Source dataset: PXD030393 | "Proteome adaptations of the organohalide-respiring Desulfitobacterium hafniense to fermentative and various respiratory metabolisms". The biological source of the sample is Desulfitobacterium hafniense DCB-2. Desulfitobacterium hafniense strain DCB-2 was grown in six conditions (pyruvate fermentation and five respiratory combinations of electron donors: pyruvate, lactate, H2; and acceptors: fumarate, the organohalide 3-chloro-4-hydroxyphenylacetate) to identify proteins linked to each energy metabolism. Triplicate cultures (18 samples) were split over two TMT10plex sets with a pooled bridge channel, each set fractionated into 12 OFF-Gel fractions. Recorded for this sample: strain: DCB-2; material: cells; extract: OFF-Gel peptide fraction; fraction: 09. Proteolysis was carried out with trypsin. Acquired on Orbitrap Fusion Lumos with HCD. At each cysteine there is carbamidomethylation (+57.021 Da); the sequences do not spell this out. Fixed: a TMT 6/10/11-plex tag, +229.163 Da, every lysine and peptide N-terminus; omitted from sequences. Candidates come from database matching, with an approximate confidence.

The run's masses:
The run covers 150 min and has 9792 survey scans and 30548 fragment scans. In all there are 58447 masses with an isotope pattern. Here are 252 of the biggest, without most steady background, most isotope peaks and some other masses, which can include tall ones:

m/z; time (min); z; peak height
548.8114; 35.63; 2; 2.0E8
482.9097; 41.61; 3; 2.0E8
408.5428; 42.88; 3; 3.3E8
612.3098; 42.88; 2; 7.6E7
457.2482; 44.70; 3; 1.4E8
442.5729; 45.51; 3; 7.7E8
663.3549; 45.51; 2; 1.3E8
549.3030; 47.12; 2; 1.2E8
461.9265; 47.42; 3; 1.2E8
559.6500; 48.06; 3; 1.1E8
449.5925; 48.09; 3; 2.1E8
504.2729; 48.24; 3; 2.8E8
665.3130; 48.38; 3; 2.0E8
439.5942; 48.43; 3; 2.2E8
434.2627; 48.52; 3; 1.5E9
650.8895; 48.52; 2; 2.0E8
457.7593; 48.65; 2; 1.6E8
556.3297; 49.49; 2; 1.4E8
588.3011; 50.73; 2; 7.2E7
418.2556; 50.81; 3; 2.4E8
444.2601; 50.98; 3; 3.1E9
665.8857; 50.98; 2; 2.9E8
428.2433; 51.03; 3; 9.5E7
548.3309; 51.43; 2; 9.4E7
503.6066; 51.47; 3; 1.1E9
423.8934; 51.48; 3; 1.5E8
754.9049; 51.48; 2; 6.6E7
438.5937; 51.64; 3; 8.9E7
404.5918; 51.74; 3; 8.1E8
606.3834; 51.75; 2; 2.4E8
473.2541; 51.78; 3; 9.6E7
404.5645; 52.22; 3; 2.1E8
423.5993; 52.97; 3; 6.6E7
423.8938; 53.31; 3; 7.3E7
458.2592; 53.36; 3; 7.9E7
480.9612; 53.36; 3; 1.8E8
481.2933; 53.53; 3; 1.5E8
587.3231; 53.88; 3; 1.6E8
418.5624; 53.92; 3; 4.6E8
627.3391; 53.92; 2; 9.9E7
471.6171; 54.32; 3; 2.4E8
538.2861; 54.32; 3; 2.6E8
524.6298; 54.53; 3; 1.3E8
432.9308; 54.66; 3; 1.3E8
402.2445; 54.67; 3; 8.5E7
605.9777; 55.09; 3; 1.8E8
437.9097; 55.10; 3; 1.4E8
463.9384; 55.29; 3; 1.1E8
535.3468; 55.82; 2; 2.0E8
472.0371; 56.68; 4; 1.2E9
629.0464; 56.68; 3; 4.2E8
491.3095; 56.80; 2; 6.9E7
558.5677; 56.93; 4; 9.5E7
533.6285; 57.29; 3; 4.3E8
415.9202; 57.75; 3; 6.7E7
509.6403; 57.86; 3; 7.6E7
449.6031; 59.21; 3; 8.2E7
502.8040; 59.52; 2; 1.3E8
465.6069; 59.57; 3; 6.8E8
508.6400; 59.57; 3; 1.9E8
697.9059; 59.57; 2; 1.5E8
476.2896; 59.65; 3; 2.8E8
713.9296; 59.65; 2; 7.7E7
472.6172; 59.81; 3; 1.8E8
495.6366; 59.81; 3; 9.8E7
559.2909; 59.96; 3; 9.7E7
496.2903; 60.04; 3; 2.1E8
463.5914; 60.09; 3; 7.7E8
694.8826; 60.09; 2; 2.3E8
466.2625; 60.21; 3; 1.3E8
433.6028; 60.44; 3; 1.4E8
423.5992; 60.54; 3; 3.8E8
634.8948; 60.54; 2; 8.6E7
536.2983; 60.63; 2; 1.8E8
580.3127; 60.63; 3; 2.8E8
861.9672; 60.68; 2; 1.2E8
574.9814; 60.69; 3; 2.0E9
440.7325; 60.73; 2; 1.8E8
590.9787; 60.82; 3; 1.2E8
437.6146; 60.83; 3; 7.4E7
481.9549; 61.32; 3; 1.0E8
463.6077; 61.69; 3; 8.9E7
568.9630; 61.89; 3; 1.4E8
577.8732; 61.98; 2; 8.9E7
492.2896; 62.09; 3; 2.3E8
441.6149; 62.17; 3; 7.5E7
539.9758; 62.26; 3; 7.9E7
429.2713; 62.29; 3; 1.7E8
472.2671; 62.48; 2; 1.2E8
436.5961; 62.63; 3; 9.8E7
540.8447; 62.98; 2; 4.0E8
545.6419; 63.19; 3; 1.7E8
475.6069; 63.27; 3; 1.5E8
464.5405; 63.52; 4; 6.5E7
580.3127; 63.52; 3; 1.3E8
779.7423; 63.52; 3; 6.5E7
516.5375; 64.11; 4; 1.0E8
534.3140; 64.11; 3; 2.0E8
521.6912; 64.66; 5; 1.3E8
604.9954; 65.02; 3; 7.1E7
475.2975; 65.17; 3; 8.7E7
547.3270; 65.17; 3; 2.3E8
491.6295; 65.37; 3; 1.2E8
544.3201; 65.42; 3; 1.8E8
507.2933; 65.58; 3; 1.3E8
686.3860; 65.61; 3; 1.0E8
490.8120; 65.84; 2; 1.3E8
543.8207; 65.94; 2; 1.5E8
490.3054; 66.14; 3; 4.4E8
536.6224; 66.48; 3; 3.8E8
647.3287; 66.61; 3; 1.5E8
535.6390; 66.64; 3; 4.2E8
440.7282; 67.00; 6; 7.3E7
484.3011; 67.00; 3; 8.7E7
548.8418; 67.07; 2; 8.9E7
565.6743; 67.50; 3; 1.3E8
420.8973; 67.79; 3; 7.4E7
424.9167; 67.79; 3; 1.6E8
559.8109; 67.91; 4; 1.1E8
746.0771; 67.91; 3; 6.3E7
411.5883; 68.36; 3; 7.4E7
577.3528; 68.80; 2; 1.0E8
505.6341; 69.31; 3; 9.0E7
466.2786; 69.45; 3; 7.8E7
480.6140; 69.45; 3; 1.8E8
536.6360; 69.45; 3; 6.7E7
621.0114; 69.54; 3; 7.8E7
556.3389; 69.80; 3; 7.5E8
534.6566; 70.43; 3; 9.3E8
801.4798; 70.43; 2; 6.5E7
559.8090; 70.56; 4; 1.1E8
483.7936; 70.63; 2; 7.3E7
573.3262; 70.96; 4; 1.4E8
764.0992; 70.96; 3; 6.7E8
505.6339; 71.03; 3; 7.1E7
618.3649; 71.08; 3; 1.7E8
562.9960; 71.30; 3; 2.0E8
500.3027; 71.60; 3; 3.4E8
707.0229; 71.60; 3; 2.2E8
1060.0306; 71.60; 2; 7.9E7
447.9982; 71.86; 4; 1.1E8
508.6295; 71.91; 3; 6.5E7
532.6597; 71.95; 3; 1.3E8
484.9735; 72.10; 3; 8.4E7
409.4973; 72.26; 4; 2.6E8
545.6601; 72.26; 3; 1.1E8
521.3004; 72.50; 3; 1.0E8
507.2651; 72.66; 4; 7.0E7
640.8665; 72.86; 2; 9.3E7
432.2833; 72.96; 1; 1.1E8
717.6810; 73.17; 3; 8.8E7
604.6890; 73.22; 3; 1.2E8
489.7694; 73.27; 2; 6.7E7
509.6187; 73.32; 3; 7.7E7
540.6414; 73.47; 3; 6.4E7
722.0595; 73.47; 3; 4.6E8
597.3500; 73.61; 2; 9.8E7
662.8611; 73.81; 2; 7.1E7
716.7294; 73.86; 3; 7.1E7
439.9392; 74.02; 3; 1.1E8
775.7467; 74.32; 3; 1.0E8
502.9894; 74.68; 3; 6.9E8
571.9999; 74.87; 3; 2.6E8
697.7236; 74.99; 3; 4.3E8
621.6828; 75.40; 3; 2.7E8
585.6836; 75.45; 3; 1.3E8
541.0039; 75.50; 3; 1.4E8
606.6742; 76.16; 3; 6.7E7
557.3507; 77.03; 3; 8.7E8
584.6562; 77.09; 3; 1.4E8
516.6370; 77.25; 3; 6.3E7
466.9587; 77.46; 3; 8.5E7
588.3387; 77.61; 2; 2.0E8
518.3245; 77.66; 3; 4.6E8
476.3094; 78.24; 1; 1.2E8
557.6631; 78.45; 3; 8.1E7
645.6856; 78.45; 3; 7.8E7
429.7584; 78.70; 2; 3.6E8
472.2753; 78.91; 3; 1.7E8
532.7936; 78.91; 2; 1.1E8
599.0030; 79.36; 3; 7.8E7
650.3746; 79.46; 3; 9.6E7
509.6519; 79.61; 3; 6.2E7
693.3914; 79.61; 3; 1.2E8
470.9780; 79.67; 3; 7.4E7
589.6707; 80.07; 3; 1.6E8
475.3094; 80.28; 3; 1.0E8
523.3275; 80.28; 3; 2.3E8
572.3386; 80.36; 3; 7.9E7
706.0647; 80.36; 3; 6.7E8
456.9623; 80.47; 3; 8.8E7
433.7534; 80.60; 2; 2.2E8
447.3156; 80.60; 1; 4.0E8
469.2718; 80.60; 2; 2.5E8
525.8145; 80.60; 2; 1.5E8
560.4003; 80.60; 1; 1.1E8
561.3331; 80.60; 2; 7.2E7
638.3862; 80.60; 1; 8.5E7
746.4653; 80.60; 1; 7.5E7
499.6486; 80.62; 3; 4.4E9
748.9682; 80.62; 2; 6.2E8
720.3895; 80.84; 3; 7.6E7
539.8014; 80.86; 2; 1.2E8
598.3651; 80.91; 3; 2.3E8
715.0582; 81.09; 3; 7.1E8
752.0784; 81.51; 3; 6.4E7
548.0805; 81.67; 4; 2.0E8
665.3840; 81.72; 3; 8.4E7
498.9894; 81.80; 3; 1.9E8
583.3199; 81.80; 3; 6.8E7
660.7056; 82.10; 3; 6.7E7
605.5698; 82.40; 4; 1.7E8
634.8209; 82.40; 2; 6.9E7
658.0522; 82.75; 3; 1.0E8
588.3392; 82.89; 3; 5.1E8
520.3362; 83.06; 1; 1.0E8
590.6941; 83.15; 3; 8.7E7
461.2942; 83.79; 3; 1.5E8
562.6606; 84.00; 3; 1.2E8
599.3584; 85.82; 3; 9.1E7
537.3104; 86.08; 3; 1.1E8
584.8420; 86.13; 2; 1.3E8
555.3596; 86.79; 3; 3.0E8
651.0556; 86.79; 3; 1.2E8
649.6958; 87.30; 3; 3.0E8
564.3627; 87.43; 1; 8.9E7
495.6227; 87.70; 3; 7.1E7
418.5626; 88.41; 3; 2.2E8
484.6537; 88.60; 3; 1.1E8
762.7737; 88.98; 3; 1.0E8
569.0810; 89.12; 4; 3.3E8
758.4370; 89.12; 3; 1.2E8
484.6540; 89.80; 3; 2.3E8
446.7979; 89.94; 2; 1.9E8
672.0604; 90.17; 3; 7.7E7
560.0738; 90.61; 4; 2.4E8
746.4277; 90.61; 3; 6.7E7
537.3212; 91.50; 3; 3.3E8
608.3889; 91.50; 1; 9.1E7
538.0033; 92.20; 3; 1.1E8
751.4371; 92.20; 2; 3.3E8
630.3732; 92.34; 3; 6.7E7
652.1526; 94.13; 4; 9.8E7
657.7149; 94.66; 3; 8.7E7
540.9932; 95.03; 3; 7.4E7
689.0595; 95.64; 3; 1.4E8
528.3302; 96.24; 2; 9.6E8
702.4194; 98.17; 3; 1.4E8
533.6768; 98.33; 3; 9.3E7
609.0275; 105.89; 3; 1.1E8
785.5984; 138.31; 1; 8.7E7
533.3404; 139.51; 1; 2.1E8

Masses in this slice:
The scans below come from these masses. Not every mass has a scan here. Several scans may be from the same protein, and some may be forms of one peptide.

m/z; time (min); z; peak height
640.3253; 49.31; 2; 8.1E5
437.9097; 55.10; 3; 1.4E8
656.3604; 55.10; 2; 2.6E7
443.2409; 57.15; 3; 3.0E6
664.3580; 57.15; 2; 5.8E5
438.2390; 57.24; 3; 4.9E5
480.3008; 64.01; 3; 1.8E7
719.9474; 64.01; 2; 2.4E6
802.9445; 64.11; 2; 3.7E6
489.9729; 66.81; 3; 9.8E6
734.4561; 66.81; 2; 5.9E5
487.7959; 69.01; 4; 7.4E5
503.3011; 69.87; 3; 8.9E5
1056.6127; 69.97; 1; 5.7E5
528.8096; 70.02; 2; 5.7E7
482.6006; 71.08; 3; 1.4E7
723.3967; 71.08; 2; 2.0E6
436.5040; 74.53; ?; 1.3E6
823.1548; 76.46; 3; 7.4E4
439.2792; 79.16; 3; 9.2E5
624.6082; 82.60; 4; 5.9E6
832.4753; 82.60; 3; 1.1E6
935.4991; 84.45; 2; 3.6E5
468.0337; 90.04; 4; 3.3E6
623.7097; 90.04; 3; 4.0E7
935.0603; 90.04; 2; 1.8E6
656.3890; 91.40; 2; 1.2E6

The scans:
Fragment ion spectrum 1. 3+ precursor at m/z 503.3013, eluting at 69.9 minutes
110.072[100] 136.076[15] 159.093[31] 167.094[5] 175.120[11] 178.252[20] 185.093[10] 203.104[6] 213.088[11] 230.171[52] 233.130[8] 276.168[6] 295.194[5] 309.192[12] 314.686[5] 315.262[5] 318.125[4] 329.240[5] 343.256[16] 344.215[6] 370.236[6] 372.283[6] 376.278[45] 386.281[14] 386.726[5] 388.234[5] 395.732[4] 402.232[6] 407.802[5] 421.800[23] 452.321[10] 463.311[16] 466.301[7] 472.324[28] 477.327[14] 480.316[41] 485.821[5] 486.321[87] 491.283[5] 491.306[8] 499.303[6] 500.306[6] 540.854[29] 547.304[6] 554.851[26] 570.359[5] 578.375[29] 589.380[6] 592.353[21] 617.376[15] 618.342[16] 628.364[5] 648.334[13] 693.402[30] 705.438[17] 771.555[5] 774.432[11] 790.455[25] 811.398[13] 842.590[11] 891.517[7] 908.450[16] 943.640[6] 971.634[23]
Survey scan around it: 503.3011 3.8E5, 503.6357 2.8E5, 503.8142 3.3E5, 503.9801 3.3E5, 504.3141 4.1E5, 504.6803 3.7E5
Peptide call: LHHWLESK - very strong
Peak assignments: y1+ +K at 376.278; y2+ +S at 463.311; y3+ +E at 592.353; y4+ +L at 705.438; y5+ +W at 891.517; b1+ +L at 343.256; b2+ +H at 480.316; b3+ +H at 617.376; b3++ at 309.192; b4++ +W at 402.232; y4-H2O++ at 344.215; a1+ at 315.262; a2+ at 452.321; a3+ at 589.380; imm H at 110.072; imm W at 159.093; whole tag at 230.171

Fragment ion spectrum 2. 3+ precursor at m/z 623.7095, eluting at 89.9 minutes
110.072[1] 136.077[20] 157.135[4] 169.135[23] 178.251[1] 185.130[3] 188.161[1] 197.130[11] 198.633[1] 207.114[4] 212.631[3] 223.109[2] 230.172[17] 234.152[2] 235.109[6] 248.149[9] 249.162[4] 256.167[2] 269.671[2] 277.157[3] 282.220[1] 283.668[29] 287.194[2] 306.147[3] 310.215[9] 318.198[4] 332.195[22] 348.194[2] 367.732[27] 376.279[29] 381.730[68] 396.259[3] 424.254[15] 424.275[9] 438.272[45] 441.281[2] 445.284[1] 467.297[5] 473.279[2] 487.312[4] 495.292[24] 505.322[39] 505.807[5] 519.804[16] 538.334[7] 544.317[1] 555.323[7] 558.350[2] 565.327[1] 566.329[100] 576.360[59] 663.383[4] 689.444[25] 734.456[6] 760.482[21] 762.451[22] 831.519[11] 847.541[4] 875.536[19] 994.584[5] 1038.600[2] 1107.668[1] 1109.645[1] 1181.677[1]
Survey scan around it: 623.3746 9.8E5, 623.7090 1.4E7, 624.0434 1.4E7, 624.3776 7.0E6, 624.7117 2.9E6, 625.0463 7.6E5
Peptide call: GHAAPVLYAALAEK - very strong
Peak assignments: y1+ +K at 376.279; y2+ +E at 505.322; y3+ +A at 576.360; y4+ +L at 689.444; y5+ +A at 760.482; y6+ +A at 831.519; y7+ +Y at 994.584; y8+ +L at 1107.668; b1+ +G at 287.194; b2+ +H at 424.254; b2++ at 212.631; b3+ +A at 495.292; b3++ at 248.149; b4+ +A at 566.329; b4++ at 283.668; b5+ +P at 663.383; b5++ at 332.195; b6+ +V at 762.451; b6++ at 381.730; b7+ +L at 875.536; b7++ at 438.272; b8+ +Y at 1038.600; b8++ at 519.804; b9+ +A at 1109.645; b9++ at 555.323; y2-H2O+ at 487.312; y3-H2O+ at 558.350; a2+ at 396.259; a3+ at 467.297; a4+ at 538.334; a6+ at 734.456; a7+ at 847.541; int. AL-CO at 157.135; int. PV-CO at 169.135; int. AL at 185.130; int. PV at 197.130; int. YA-CO at 207.114; int. YA at 235.109; int. LY-CO at 249.162; int. AAL at 256.167; int. LY at 277.157; int. YAA at 306.147; int. PVL at 310.215; int. LYA at 348.194; int. PVLY at 473.279; int. PVLYA at 544.317; imm H at 110.072; imm Y at 136.077; whole tag at 230.172

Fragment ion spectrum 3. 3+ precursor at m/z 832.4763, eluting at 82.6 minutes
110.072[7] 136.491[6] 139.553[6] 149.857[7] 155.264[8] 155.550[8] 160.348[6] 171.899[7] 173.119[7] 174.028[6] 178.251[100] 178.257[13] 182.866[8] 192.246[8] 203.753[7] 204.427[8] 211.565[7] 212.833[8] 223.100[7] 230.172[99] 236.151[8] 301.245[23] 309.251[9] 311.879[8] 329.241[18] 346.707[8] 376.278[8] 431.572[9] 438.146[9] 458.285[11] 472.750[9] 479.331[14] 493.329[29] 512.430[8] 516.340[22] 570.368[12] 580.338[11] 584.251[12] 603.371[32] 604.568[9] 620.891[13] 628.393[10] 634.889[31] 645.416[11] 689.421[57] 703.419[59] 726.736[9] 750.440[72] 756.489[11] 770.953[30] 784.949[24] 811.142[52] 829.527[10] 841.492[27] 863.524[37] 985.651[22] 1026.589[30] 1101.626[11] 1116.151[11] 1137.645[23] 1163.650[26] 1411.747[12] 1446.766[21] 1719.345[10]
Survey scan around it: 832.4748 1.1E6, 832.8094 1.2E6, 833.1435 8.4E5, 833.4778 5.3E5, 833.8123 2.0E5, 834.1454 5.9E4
Peptide call: VEGLKPGEHYIFSGM(+15.99)K - very strong
Peak assignments: y1+ +K at 376.278; y3+ +GM(+15.99) at 580.338; b1+ +V at 329.241; b2+ +E at 458.285; b4+ +GL at 628.393; b5+ +K at 985.651; b5++ at 493.329; b7++ +PG at 570.368; b8++ +E at 634.889; b9++ +H at 703.419; b10++ +Y at 784.949; b11++ +I at 841.492; y3-CH4SO+ at 516.340; y4-CH4SO+ at 603.371; y5-CH4SO+ at 750.440; y6-CH4SO+ at 863.524; y7-CH4SO+ at 1026.589; y8-CH4SO+ at 1163.650; y11-CH4SO+ at 1446.766; a1+ at 301.245; precursor-CH4SO+++ at 811.142; int. PGEHY at 584.251; imm H at 110.072; whole tag at 230.172

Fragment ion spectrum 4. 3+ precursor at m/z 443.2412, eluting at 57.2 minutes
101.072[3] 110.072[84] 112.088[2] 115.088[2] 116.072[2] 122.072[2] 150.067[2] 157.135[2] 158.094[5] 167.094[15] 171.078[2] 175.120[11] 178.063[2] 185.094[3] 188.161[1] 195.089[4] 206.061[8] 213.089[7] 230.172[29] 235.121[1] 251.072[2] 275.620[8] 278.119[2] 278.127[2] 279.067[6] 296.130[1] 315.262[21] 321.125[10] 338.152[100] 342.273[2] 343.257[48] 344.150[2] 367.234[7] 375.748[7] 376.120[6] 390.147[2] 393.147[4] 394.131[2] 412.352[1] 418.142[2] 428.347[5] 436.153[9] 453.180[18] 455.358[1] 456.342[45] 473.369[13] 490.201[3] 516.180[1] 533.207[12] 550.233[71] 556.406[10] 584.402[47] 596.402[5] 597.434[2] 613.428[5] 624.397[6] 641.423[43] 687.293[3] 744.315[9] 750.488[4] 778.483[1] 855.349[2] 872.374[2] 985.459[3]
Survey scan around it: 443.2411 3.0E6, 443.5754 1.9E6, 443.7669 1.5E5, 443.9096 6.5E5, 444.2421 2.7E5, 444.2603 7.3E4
Peptide call: ILQGHPDM(+31.99)R - strong
Peak assignments: y1+ +R at 175.120; y2+ +M(+31.99) at 338.152; y3+ +D at 453.180; y4+ +P at 550.233; y4++ at 275.620; y5+ +H at 687.293; y5++ at 344.150; y6+ +G at 744.315; y7+ +Q at 872.374; y8+ +L at 985.459; b1+ +I at 343.257; b2+ +L at 456.342; b3+ +Q at 584.402; b4+ +G at 641.423; b5+ +H at 778.483; y1-NH3+ at 158.094; y2-NH3+ at 321.125; y3-NH3+ at 436.153; y4-NH3+ at 533.207; y7-NH3+ at 855.349; b4-NH3+ at 624.397; a1+ at 315.262; a2+ at 428.347; a3+ at 556.406; a4+ at 613.428; a5+ at 750.488; int. GH-CO at 167.094; int. PD-CO at 185.094; int. GH at 195.089; int. PD at 213.089; int. HP at 235.121; int. DM(+31.99)-CO at 251.072; int. DM(+31.99) at 279.067; int. PDM(+31.99) at 376.120; imm Q at 101.072; imm H at 110.072; imm R-NH3 at 112.088; whole tag at 230.172

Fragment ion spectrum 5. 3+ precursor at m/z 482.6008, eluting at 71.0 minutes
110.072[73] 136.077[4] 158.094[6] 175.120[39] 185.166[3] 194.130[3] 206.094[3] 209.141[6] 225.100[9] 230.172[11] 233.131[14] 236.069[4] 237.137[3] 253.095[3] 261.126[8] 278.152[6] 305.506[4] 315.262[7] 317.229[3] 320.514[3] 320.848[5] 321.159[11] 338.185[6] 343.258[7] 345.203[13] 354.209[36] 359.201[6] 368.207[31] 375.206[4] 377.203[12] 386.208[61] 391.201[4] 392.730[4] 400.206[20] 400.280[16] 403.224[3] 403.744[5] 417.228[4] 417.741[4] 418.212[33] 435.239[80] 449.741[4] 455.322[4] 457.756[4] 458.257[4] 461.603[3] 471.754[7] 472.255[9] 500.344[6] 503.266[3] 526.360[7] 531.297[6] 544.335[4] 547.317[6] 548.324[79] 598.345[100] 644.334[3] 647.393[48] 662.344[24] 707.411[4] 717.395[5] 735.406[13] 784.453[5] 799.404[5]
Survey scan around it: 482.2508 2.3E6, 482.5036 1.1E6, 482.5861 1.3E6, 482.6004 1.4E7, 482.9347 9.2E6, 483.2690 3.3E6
Peptide call: LGM(+15.99)DHVIPYR - very strong
Peak assignments: y1+ +R at 175.120; y2+ +Y at 338.185; y3+ +P at 435.239; y4+ +I at 548.324; y5+ +V at 647.393; y6+ +H at 784.453; y6++ at 392.730; b1+ +L at 343.258; b2+ +G at 400.280; b3+ +M(+15.99) at 547.317; b4+ +D at 662.344; b5+ +H at 799.404; b5++ at 400.206; b6++ +V at 449.741; y1-NH3+ at 158.094; y2-NH3+ at 321.159; y3-H2O+ at 417.228; y3-NH3+ at 418.212; y4-NH3+ at 531.297; b4-CH4SO+ at 598.345; b4-H2O+ at 644.334; b5-CH4SO+ at 735.406; b5-H2O++ at 391.201; a1+ at 315.262; int. HV-CO at 209.141; int. DH-CO at 225.100; int. PY-CO at 233.131; int. HV at 237.137; int. DH at 253.095; int. PY at 261.126; imm H at 110.072; imm Y at 136.077; whole tag at 230.172

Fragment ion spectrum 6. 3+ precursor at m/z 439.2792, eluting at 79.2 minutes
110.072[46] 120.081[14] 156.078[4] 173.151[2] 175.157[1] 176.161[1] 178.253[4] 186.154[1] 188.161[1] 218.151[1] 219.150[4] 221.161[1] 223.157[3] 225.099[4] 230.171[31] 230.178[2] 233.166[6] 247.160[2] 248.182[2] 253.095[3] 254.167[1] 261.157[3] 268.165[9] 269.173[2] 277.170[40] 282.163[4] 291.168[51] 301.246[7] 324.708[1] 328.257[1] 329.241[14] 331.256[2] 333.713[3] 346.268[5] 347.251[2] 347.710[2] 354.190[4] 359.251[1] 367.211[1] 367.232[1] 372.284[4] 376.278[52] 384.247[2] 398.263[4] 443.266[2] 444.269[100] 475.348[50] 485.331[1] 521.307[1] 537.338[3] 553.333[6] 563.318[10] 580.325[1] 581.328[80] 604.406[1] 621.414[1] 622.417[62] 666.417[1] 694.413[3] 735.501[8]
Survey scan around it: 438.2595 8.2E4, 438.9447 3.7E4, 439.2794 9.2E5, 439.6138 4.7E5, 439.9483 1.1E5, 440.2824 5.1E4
Peptide call: VN(+0.98)HIFVK - very strong
Peak assignments: y1+ +K at 376.278; y2+ +V at 475.348; y3+ +F at 622.417; y4+ +I at 735.501; b1+ +V at 329.241; b2+ +N(+0.98) at 444.269; b3+ +H at 581.328; b3++ at 291.168; b4+ +I at 694.413; b4++ at 347.710; y1-NH3+ at 359.251; y3-H2O+ at 604.406; b3-H2O+ at 563.318; b3-H2O++ at 282.163; a1+ at 301.246; a3+ at 553.333; a4+ at 666.417; int. N(+0.98)H-CO at 225.099; int. N(+0.98)H at 253.095; imm H at 110.072; imm F at 120.081; whole tag at 230.171

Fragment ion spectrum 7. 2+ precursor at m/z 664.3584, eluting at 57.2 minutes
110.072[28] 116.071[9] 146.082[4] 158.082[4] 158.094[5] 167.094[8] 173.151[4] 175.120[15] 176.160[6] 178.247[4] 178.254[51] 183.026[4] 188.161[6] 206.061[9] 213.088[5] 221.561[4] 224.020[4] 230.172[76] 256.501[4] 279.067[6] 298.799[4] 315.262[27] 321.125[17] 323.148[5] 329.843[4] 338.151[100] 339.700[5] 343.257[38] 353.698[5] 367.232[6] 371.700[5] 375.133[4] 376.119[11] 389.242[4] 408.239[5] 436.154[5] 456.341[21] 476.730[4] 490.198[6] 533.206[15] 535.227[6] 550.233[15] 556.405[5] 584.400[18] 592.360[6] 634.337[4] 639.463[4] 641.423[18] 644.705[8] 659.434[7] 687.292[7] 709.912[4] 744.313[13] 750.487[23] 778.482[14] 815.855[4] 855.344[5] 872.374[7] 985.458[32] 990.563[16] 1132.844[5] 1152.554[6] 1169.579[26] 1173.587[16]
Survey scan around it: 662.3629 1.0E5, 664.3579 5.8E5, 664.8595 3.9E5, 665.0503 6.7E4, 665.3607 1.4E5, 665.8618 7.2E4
Same neutral mass as scan 4, in a different charge state and at about the same time. The peaks in common include scan 4's b5+, y1+, y2+, y4+, y5+, y6+, y7+ and y8+.
Peptide call: ILQGHPDM(+31.99)R - strong
Peak assignments: y1+ +R at 175.120; y2+ +M(+31.99) at 338.151; y4+ +PD at 550.233; y5+ +H at 687.292; y6+ +G at 744.313; y7+ +Q at 872.374; y8+ +L at 985.458; b1+ +I at 343.257; b2+ +L at 456.341; b3+ +Q at 584.400; b4+ +G at 641.423; b5+ +H at 778.482; b7+ +PD at 990.563; y1-NH3+ at 158.094; y2-NH3+ at 321.125; y3-NH3+ at 436.154; y4-NH3+ at 533.206; y7-NH3+ at 855.344; a1+ at 315.262; a3+ at 556.405; a5+ at 750.487; int. PD at 213.088; int. DM(+31.99) at 279.067; int. QGH at 323.148; int. PDM(+31.99) at 376.119; imm H at 110.072; whole tag at 230.172

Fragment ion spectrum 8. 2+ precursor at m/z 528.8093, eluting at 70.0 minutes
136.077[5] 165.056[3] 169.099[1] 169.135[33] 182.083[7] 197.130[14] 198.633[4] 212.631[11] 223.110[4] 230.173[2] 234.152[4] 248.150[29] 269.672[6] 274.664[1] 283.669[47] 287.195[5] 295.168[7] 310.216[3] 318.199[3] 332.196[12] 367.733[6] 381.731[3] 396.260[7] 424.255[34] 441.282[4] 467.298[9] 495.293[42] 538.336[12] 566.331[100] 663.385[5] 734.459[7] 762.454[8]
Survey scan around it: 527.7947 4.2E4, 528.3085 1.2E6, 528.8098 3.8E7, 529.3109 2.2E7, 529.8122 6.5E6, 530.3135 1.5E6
Compared with scan 2, the neutral mass is about 812.50 Da lighter. The peaks in common include scan 2's b2+, b3+, b4+, b4++, b5+, b5++, b6+ and b6++. Moved by the same mass: that scan's y7+ to 182.083 (y1+ here), y8+ to 295.168 (y2+ here).
Peptide call: GHAAPVLY - very strong
Peak assignments: y1+ +Y at 182.083; y2+ +L at 295.168; b1+ +G at 287.195; b2+ +H at 424.255; b3+ +A at 495.293; b4+ +A at 566.331; b4++ at 283.669; b5+ +P at 663.385; b5++ at 332.196; b6+ +V at 762.454; b6++ at 381.731; b4-H2O++ at 274.664; a2+ at 396.260; a3+ at 467.298; a4+ at 538.336; a6+ at 734.459; int. AP at 169.099; int. PV-CO at 169.135; int. PV at 197.130; int. PVL at 310.216; imm Y at 136.077; whole tag at 230.173

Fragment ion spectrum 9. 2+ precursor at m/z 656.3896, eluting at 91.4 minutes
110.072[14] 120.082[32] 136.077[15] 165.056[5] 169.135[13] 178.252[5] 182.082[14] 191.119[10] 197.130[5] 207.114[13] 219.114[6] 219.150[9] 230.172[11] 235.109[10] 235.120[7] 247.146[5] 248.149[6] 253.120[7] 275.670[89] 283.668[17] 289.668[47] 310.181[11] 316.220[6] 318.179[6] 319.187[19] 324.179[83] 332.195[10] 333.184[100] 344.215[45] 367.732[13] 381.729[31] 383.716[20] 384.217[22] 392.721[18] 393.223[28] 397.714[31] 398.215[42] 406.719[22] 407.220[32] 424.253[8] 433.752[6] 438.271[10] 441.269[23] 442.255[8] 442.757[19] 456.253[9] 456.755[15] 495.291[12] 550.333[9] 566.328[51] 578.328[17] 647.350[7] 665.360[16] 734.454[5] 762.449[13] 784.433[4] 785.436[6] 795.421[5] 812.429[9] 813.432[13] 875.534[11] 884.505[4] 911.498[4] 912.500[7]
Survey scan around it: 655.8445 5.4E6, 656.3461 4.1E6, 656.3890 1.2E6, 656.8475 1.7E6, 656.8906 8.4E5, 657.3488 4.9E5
Relative to scan 8, the neutral mass is about 255.16 Da heavier. Shared peaks include that scan's b2+, b3+, b4+, b5++, b6+ and b6++.
Peptide call: GHAAPVLYAAL - very strong
Peak assignments: b2+ +GH at 424.253; b3+ +A at 495.291; b4+ +A at 566.328; b5++ +P at 332.195; b6+ +V at 762.449; b6++ at 381.729; b7+ +L at 875.534; b7++ at 438.271; a6+ at 734.454; imm H at 110.072; imm Y at 136.077; whole tag at 230.172

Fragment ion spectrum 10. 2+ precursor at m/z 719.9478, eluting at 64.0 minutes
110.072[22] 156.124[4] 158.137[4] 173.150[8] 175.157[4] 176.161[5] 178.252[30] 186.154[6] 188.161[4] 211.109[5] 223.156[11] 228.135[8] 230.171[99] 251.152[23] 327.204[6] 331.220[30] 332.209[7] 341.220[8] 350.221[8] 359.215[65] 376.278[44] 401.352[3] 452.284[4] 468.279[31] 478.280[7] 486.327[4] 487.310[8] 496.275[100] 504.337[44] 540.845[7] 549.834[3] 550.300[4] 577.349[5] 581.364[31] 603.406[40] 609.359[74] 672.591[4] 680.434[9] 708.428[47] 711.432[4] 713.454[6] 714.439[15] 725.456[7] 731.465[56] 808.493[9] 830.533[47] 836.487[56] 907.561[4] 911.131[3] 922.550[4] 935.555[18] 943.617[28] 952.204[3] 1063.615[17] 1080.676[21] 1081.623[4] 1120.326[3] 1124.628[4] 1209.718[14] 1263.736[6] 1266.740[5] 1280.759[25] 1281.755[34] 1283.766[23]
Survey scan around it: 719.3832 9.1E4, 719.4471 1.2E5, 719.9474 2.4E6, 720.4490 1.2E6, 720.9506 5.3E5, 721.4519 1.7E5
Peptide call: EHLVQVQK - very strong
Peak assignments: y1+ +K at 376.278; y2+ +Q at 504.337; y3+ +V at 603.406; y4+ +Q at 731.465; y5+ +V at 830.533; y6+ +L at 943.617; y7+ +H at 1080.676; y7++ at 540.845; b1+ +E at 359.215; b2+ +H at 496.275; b3+ +L at 609.359; b4+ +V at 708.428; b5+ +Q at 836.487; b6+ +V at 935.555; b6++ at 468.279; b7+ +Q at 1063.615; y2-H2O+ at 486.327; y2-NH3+ at 487.310; y4-H2O+ at 713.454; y4-NH3+ at 714.439; a1+ at 331.220; a3+ at 581.364; a4+ at 680.434; a5+ at 808.493; a6+ at 907.561; precursor-NH3++ at 711.432; int. HL-CO at 223.156; int. VQ at 228.135; int. HL at 251.152; int. VQV at 327.204; int. LVQ at 341.220; int. HLV at 350.221; int. HLVQ at 478.280; imm H at 110.072; whole tag at 230.171

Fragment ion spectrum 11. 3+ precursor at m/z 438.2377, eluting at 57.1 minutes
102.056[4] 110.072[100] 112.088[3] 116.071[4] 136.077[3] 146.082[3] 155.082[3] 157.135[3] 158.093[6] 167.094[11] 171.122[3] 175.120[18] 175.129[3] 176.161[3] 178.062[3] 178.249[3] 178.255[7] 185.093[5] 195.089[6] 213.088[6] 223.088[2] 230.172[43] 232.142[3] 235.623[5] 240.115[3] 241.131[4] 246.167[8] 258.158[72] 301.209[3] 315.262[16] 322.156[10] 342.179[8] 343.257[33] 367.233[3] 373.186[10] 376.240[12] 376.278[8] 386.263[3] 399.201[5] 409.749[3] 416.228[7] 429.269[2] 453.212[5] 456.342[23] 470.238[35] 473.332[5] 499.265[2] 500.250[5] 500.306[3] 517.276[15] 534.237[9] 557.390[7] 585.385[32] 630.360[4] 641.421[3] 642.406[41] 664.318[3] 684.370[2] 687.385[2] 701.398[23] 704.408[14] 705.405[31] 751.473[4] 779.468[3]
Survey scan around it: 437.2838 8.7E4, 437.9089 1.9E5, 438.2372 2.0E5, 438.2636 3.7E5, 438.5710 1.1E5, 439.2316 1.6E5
Compared with scan 4, the neutral mass is about 15.01 Da lighter. The peaks in common include scan 4's b1+, b2+ and y1+.
Peptide call: ILQ(+0.98)GHPDM(+15.99)R - very strong
Peak assignments: y1+ +R at 175.120; y2+ +M(+15.99) at 322.156; y4+ +PD at 534.237; b1+ +I at 343.257; b2+ +L at 456.342; b3+ +Q(+0.98) at 585.385; b4+ +G at 642.406; b5+ +H at 779.468; y1-NH3+ at 158.093; y2-CH4SO+ at 258.158; y3-CH4SO+ at 373.186; y4-CH4SO+ at 470.238; y6-CH4SO+ at 664.318; a1+ at 315.262; a3+ at 557.390; a5+ at 751.473; int. GH-CO at 167.094; int. PD-CO at 185.093; int. GH at 195.089; int. PD at 213.088; imm H at 110.072; imm R-NH3 at 112.088; whole tag at 230.172

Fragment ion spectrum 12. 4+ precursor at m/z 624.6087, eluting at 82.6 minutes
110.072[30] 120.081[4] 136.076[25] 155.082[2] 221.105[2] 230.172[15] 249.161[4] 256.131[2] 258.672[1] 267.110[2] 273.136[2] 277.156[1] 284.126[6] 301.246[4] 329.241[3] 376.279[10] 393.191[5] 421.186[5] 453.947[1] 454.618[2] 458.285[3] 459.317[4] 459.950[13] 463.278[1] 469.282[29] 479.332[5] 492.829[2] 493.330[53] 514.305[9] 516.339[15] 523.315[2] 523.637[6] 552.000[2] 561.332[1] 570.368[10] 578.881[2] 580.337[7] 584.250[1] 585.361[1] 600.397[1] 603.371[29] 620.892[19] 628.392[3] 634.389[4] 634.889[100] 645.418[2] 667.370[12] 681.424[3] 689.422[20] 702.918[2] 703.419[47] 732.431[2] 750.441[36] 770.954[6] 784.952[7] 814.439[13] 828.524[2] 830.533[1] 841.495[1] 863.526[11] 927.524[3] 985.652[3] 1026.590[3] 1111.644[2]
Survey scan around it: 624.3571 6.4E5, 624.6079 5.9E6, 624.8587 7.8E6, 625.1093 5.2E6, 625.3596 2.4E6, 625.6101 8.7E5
Same neutral mass as scan 3, at another charge and at about the same time. Recurring here: that scan's b5++, b7++, b8++, b9++, b10++, b11++, y1+ and y3+.
Peptide call: VEGLKPGEHYIFSGM(+15.99)K - very strong
Peak assignments: y1+ +K at 376.279; y2+ +M(+15.99) at 523.315; y3+ +G at 580.337; y4+ +S at 667.370; y5+ +F at 814.439; y6+ +I at 927.524; b1+ +V at 329.241; b2+ +E at 458.285; b4+ +GL at 628.392; b5+ +K at 985.652; b5++ at 493.330; b7++ +PG at 570.368; b8++ +E at 634.889; b9++ +H at 703.419; b9+++ at 469.282; b10++ +Y at 784.952; b10+++ at 523.637; b11++ +I at 841.495; b11+++ at 561.332; y2-CH4SO+ at 459.317; y3-CH4SO+ at 516.339; y4-CH4SO+ at 603.371; y5-CH4SO+ at 750.441; y6-CH4SO+ at 863.526; y7-CH4SO+ at 1026.590; a1+ at 301.246; a4+ at 600.397; int. PG at 155.082; int. YI-CO at 249.161; int. EH at 267.110; int. YI at 277.156; int. PGE at 284.126; int. PGEH at 421.186; int. PGEHY at 584.250; imm H at 110.072; imm F at 120.081; imm Y at 136.076; whole tag at 230.172

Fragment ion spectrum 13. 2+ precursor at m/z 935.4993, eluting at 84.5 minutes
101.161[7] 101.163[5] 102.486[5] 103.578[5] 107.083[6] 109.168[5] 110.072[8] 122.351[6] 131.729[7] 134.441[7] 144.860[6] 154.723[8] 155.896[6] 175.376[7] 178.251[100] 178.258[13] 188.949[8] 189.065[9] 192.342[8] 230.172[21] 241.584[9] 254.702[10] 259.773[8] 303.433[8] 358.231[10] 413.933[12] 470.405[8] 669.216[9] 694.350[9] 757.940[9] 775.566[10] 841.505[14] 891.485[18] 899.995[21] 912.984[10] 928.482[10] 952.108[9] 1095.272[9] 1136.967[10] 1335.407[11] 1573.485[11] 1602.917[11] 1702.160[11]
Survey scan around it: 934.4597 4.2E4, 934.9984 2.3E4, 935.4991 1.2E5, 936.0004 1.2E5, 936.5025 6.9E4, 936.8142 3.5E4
Peptide call: unknown

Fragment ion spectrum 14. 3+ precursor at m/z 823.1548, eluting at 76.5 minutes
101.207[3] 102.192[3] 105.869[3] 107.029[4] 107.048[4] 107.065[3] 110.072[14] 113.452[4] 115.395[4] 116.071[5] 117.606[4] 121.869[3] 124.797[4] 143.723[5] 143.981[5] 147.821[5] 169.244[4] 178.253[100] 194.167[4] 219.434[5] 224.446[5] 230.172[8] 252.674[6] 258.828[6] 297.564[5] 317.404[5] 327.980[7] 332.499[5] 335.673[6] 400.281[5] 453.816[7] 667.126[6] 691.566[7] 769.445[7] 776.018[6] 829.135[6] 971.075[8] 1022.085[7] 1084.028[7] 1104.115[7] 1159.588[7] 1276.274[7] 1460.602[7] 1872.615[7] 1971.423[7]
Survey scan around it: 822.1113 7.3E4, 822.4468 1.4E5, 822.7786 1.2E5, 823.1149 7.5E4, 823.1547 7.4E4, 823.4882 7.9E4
Peptide call: no reliable match

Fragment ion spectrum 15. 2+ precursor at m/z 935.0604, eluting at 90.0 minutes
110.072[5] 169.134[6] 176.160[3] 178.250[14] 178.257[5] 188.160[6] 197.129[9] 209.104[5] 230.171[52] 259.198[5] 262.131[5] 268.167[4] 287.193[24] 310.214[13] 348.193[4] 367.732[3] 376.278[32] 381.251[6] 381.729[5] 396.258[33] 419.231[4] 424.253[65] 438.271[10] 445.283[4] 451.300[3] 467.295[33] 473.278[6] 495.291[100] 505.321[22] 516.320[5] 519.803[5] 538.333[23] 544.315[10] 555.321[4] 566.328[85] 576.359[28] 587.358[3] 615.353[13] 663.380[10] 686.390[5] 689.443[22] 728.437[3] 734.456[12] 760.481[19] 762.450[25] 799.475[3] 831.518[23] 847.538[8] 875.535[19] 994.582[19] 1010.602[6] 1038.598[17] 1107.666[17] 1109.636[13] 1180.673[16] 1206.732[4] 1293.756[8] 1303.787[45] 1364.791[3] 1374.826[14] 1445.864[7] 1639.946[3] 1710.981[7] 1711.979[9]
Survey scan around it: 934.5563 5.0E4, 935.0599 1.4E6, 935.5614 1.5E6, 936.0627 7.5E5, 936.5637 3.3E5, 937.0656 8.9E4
Same neutral mass as scan 2, at another charge and at about the same time. Shared peaks include scan 2's y1+, y2+, y3+, y4+, y5+, y6+, y7+ and y8+.
Peptide call: GHAAPVLYAALAEK - very strong
Peak assignments: y1+ +K at 376.278; y2+ +E at 505.321; y3+ +A at 576.359; y4+ +L at 689.443; y5+ +A at 760.481; y6+ +A at 831.518; y7+ +Y at 994.582; y8+ +L at 1107.666; y9+ +V at 1206.732; y10+ +P at 1303.787; y11+ +A at 1374.826; y12+ +A at 1445.864; b1+ +G at 287.193; b2+ +H at 424.253; b3+ +A at 495.291; b4+ +A at 566.328; b5+ +P at 663.380; b6+ +V at 762.450; b7+ +L at 875.535; b7++ at 438.271; b8+ +Y at 1038.598; b8++ at 519.803; b9+ +A at 1109.636; b9++ at 555.321; b10+ +A at 1180.673; b11+ +L at 1293.756; b12+ +A at 1364.791; a1+ at 259.198; a2+ at 396.258; a3+ at 467.295; a4+ at 538.333; a6+ at 734.456; a7+ at 847.538; a8+ at 1010.602; int. PV-CO at 169.134; int. PV at 197.129; int. HA at 209.104; int. APV at 268.167; int. PVL at 310.214; int. LYA at 348.193; int. APVL at 381.251; int. LYAA at 419.231; int. PVLY at 473.278; int. PVLYA at 544.315; int. PVLYAA at 615.353; imm H at 110.072; whole tag at 230.171

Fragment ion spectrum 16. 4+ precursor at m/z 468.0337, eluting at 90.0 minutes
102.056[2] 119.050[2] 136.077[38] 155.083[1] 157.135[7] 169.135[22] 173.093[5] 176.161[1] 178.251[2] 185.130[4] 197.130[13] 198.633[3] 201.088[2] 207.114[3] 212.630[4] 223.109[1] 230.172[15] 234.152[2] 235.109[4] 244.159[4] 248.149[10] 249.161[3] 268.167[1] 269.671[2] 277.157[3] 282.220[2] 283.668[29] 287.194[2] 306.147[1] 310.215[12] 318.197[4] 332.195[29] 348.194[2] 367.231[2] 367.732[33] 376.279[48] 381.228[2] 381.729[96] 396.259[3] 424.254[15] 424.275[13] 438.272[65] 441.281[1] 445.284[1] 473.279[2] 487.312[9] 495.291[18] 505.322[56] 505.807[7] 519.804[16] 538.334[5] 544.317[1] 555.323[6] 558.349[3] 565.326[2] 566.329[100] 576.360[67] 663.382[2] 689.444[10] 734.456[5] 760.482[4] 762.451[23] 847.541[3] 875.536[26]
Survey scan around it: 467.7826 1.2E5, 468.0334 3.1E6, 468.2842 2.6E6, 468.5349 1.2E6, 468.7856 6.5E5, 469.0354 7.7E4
Same neutral mass as scan 15, in a different charge state and at about the same time. Recurring here: scan 15's b7++, b8++, b9++, y1+, y2+, y3+, y4+ and y5+.
Peptide call: GHAAPVLYAALAEK - very strong
Peak assignments: y1+ +K at 376.279; y2+ +E at 505.322; y3+ +A at 576.360; y4+ +L at 689.444; y5+ +A at 760.482; b1+ +G at 287.194; b2+ +H at 424.254; b2++ at 212.630; b3+ +A at 495.291; b3++ at 248.149; b4+ +A at 566.329; b4++ at 283.668; b5+ +P at 663.382; b5++ at 332.195; b6+ +V at 762.451; b6++ at 381.729; b7+ +L at 875.536; b7++ at 438.272; b8++ +Y at 519.804; b9++ +A at 555.323; y2-H2O+ at 487.312; y2-H2O++ at 244.159; y3-H2O+ at 558.349; a2+ at 396.259; a4+ at 538.334; a6+ at 734.456; a7+ at 847.541; int. AL-CO at 157.135; int. PV-CO at 169.135; int. AE-CO at 173.093; int. AL at 185.130; int. PV at 197.130; int. AE at 201.088; int. YA-CO at 207.114; int. YA at 235.109; int. LY-CO at 249.161; int. APV at 268.167; int. LY at 277.157; int. YAA at 306.147; int. PVL at 310.215; int. LYA at 348.194; int. PVLY at 473.279; int. PVLYA at 544.317; imm E at 102.056; imm Y at 136.077; whole tag at 230.172

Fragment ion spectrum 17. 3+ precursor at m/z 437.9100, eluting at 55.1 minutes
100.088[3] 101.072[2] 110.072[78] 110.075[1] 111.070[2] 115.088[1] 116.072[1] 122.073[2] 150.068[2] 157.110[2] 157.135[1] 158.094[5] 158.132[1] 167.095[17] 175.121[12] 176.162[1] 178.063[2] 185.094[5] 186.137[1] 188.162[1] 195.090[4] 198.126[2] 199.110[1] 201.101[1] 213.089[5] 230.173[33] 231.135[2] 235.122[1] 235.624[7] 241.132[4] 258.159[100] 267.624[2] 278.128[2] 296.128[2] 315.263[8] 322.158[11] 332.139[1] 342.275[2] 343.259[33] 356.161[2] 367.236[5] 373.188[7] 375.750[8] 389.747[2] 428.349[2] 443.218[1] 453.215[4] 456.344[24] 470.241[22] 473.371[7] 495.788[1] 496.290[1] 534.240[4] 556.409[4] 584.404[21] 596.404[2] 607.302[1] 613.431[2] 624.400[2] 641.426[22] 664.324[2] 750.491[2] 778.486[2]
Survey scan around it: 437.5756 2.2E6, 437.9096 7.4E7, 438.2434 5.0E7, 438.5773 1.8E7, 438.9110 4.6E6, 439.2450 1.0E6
Relative to scan 11, the neutral mass is about 0.98 Da lighter. Shared peaks include scan 11's b1+, b2+, y1+, y2+ and y4+. Moved by the same mass: scan 11's b3+ to 584.404, b4+ to 641.426, b5+ to 778.486.
Peptide call: ILQGHPDM(+15.99)R - very strong
Peak assignments: y1+ +R at 175.121; y2+ +M(+15.99) at 322.158; y4+ +PD at 534.240; y4++ at 267.624; b1+ +I at 343.259; b2+ +L at 456.344; b3+ +Q at 584.404; b4+ +G at 641.426; b5+ +H at 778.486; b5++ at 389.747; b7++ +PD at 495.788; y1-H2O+ at 157.110; y1-NH3+ at 158.094; y2-CH4SO+ at 258.159; y3-CH4SO+ at 373.188; y4-CH4SO+ at 470.241; y4-CH4SO++ at 235.624; y5-CH4SO+ at 607.302; y6-CH4SO+ at 664.324; b4-NH3+ at 624.400; a1+ at 315.263; a2+ at 428.349; a3+ at 556.409; a4+ at 613.431; a5+ at 750.491; int. GH-CO at 167.095; int. PD-CO at 185.094; int. GH at 195.090; int. PD at 213.089; int. HP at 235.122; imm Q at 101.072; imm H at 110.072; whole tag at 230.173; b7++ iso1 at 496.290

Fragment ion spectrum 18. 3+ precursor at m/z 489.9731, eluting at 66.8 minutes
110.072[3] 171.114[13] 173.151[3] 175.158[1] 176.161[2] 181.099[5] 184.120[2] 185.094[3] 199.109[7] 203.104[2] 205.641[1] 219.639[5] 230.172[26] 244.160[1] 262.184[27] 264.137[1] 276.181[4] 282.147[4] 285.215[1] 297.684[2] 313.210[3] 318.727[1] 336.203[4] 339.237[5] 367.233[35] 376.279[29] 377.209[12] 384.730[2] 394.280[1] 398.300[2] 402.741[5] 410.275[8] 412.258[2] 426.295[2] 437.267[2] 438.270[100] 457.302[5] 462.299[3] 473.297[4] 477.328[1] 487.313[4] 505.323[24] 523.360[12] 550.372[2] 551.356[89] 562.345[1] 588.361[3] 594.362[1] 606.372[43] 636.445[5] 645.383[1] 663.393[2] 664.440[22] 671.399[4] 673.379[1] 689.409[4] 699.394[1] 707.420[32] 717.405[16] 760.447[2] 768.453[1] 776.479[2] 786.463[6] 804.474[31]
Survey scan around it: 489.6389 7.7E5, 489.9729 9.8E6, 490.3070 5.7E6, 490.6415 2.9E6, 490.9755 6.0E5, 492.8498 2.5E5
Peptide call: HAIIPTTEK - very strong
Peak assignments: y1+ +K at 376.279; y2+ +E at 505.323; y3+ +T at 606.372; y4+ +T at 707.420; y5+ +P at 804.474; y5++ at 402.741; b1+ +H at 367.233; b1++ at 184.120; b2+ +A at 438.270; b2++ at 219.639; b3+ +I at 551.356; b3++ at 276.181; b4+ +I at 664.440; y2-H2O+ at 487.313; y2-H2O++ at 244.160; y3-H2O+ at 588.361; y4-H2O+ at 689.409; y5-H2O+ at 786.463; b7-H2O++ at 473.297; a1+ at 339.237; a2+ at 410.275; a3+ at 523.360; a4+ at 636.445; int. PT-CO at 171.114; int. PT-H2O at 181.099; int. TT-H2O at 185.094; int. PT at 199.109; int. TT at 203.104; imm H at 110.072; whole tag at 230.172

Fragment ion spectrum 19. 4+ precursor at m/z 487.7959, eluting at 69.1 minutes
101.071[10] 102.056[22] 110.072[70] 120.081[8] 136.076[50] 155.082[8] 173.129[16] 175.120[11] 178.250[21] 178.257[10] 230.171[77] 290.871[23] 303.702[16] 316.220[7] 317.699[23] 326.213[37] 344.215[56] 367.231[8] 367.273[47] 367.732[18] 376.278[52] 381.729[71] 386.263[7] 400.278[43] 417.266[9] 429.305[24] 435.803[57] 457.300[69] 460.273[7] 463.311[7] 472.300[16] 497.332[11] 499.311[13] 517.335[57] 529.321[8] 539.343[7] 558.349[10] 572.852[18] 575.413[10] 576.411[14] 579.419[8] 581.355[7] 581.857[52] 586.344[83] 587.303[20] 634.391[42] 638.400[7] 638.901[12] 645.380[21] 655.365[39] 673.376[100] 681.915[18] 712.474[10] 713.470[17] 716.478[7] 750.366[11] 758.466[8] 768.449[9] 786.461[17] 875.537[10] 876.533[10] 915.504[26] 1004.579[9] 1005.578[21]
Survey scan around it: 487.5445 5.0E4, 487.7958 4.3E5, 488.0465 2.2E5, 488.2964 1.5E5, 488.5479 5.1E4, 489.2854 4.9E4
Peptide call: NLESIEYHKK - very strong
Peak assignments: y1+ +K at 376.278; y2++ +K at 367.273; y3++ +H at 435.803; y3+++ at 290.871; y4++ +Y at 517.335; y5++ +E at 581.857; y6++ +I at 638.400; y7++ +S at 681.915; b1+ +N at 344.215; b2+ +L at 457.300; b3+ +E at 586.344; b4+ +S at 673.376; b5+ +I at 786.461; b6+ +E at 915.504; y5-H2O++ at 572.852; b4-H2O+ at 655.365; b5-H2O+ at 768.449; a1+ at 316.220; a2+ at 429.305; a3+ at 558.349; a4+ at 645.380; a5+ at 758.466; imm E at 102.056; imm H at 110.072; imm Y at 136.076; whole tag at 230.171

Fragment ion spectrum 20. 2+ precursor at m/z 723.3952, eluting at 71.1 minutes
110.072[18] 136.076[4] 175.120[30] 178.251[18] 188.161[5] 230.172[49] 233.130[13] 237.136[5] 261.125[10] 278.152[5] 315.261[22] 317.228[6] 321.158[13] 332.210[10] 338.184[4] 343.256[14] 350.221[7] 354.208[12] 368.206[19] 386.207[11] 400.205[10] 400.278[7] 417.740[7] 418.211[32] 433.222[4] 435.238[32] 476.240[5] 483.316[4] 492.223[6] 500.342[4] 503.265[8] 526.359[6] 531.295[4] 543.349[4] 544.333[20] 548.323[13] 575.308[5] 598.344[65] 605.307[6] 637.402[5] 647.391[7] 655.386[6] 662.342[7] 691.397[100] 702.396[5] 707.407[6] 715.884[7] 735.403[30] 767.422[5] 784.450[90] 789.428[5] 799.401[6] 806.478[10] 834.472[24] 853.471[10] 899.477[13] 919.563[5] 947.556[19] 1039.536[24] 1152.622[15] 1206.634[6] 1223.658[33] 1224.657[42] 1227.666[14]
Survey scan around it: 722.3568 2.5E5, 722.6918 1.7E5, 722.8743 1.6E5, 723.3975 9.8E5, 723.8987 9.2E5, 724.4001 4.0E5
Same neutral mass as scan 5, in a different charge state and at about the same time. Shared peaks include that scan's b5+, b5++, y1+, y2+, y3+, y4+, y5+ and y6+.
Peptide call: LGM(+15.99)DHVIPYR - very strong
Peak assignments: y1+ +R at 175.120; y2+ +Y at 338.184; y3+ +P at 435.238; y4+ +I at 548.323; y5+ +V at 647.391; y6+ +H at 784.450; y7+ +D at 899.477; b1+ +L at 343.256; b2+ +G at 400.278; b4+ +M(+15.99)D at 662.342; b5+ +H at 799.401; b5++ at 400.205; y2-NH3+ at 321.158; y3-NH3+ at 418.211; y4-NH3+ at 531.295; y6-NH3+ at 767.422; y9-CH4SO+ at 1039.536; b3-CH4SO+ at 483.316; b4-CH4SO+ at 598.344; b5-CH4SO+ at 735.403; b6-CH4SO+ at 834.472; b7-CH4SO+ at 947.556; a1+ at 315.261; precursor-CH4SO++ at 691.397; int. HVI at 350.221; imm H at 110.072; imm Y at 136.076; whole tag at 230.172

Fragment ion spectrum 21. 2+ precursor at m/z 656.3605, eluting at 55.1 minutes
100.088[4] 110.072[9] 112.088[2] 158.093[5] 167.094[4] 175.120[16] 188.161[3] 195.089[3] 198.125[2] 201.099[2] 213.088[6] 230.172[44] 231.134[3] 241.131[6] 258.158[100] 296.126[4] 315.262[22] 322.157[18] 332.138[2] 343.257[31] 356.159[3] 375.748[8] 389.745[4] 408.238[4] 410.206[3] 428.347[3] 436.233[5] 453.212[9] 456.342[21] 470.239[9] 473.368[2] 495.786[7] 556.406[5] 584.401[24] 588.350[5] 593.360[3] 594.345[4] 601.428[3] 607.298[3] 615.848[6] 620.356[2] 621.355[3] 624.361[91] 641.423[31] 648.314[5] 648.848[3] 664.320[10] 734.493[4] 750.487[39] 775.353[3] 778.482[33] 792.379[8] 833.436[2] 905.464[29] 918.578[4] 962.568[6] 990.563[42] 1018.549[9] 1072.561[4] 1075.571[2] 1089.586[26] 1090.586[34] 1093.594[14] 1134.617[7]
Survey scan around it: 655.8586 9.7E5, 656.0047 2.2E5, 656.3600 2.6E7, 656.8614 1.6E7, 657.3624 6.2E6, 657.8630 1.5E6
The same neutral mass as scan 17, at another charge and at about the same time. The peaks in common include scan 17's b2+, b3+, b4+, b5+, b5++, b7++, y1+ and y2+.
Peptide call: ILQGHPDM(+15.99)R - very strong
Peak assignments: y1+ +R at 175.120; y2+ +M(+15.99) at 322.157; b1+ +I at 343.257; b2+ +L at 456.342; b3+ +Q at 584.401; b4+ +G at 641.423; b5+ +H at 778.482; b5++ at 389.745; b7+ +PD at 990.563; b7++ at 495.786; y1-NH3+ at 158.093; y2-CH4SO+ at 258.158; y4-CH4SO+ at 470.239; y5-CH4SO+ at 607.298; y6-CH4SO+ at 664.320; y7-CH4SO+ at 792.379; y8-CH4SO+ at 905.464; a1+ at 315.262; a2+ at 428.347; a3+ at 556.406; a5+ at 750.487; a7+ at 962.568; precursor-CH4SO++ at 624.361; int. LQGH at 436.233; imm H at 110.072; imm R-NH3 at 112.088; whole tag at 230.172

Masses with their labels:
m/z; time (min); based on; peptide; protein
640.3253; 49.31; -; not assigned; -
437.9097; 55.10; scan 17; ILQGHPDM(+15.99)R; Transketolase domain protein (B8FYY8)
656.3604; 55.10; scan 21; ILQGHPDM(+15.99)R; Transketolase domain protein (B8FYY8)
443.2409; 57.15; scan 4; ILQGHPDM(+31.99)R; Transketolase domain protein (B8FYY8)
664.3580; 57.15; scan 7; ILQGHPDM(+31.99)R; Transketolase domain protein (B8FYY8)
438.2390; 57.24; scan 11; ILQ(+0.98)GHPDM(+15.99)R; Transketolase domain protein (B8FYY8)
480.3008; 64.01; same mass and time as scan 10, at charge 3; EHLVQVQK; Efflux transporter, RND family, MFP subunit (B8G1J9)
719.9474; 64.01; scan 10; EHLVQVQK; Efflux transporter, RND family, MFP subunit (B8G1J9)
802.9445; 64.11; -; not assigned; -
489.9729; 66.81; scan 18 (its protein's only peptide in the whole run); HAIIPTTEK; DNA topoisomerase (Q24VT1) (rests on one peptide)
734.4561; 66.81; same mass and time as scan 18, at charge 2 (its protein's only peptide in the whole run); HAIIPTTEK; DNA topoisomerase (Q24VT1) (rests on one peptide)
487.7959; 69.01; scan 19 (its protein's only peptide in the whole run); NLESIEYHKK; Uncharacterized protein (B8FT04) (rests on one peptide)
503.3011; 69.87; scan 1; LHHWLESK; Phosphoribulokinase/uridine kinase (B8G016)
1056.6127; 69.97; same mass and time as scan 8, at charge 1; GHAAPVLY; Transketolase domain protein (B8FYY8)
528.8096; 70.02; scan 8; GHAAPVLY; Transketolase domain protein (B8FYY8)
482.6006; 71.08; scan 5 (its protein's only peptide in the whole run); LGM(+15.99)DHVIPYR; inorganic diphosphatase (B8FP42) (rests on one peptide)
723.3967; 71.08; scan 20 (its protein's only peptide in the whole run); LGM(+15.99)DHVIPYR; inorganic diphosphatase (B8FP42) (rests on one peptide)
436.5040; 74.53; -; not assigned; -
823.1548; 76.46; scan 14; not assigned; -
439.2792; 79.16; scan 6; VN(+0.98)HIFVK; Phosphoribulokinase/uridine kinase (B8G016)
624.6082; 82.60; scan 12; VEGLKPGEHYIFSGM(+15.99)K; Efflux transporter, RND family, MFP subunit (B8G1J9)
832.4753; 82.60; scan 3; VEGLKPGEHYIFSGM(+15.99)K; Efflux transporter, RND family, MFP subunit (B8G1J9)
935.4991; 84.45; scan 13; not assigned; -
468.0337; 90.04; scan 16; GHAAPVLYAALAEK; Transketolase domain protein (B8FYY8)
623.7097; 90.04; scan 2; GHAAPVLYAALAEK; Transketolase domain protein (B8FYY8)
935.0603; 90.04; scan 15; GHAAPVLYAALAEK; Transketolase domain protein (B8FYY8)
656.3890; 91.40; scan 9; GHAAPVLYAAL; Transketolase domain protein (B8FYY8)

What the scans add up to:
- Scans 1 and 6: 2 peptides of Phosphoribulokinase/uridine kinase (Dhaf_3054, B8G016). These scans cover residues 63-70 and 87-93 of its 462 residues.
- Scans 2, 4, 7, 8, 9, 11, 15, 16, 17 and 21: 4 peptides of Transketolase domain protein (Dhaf_4745, B8FYY8). These scans cover residues 68-81 and 98-106 of its 277 residues.
- Scans 3, 10 and 12: 2 peptides of Efflux transporter, RND family, MFP subunit (Dhaf_3233, B8G1J9). These scans cover residues 35-42 and 327-342 of its 361 residues.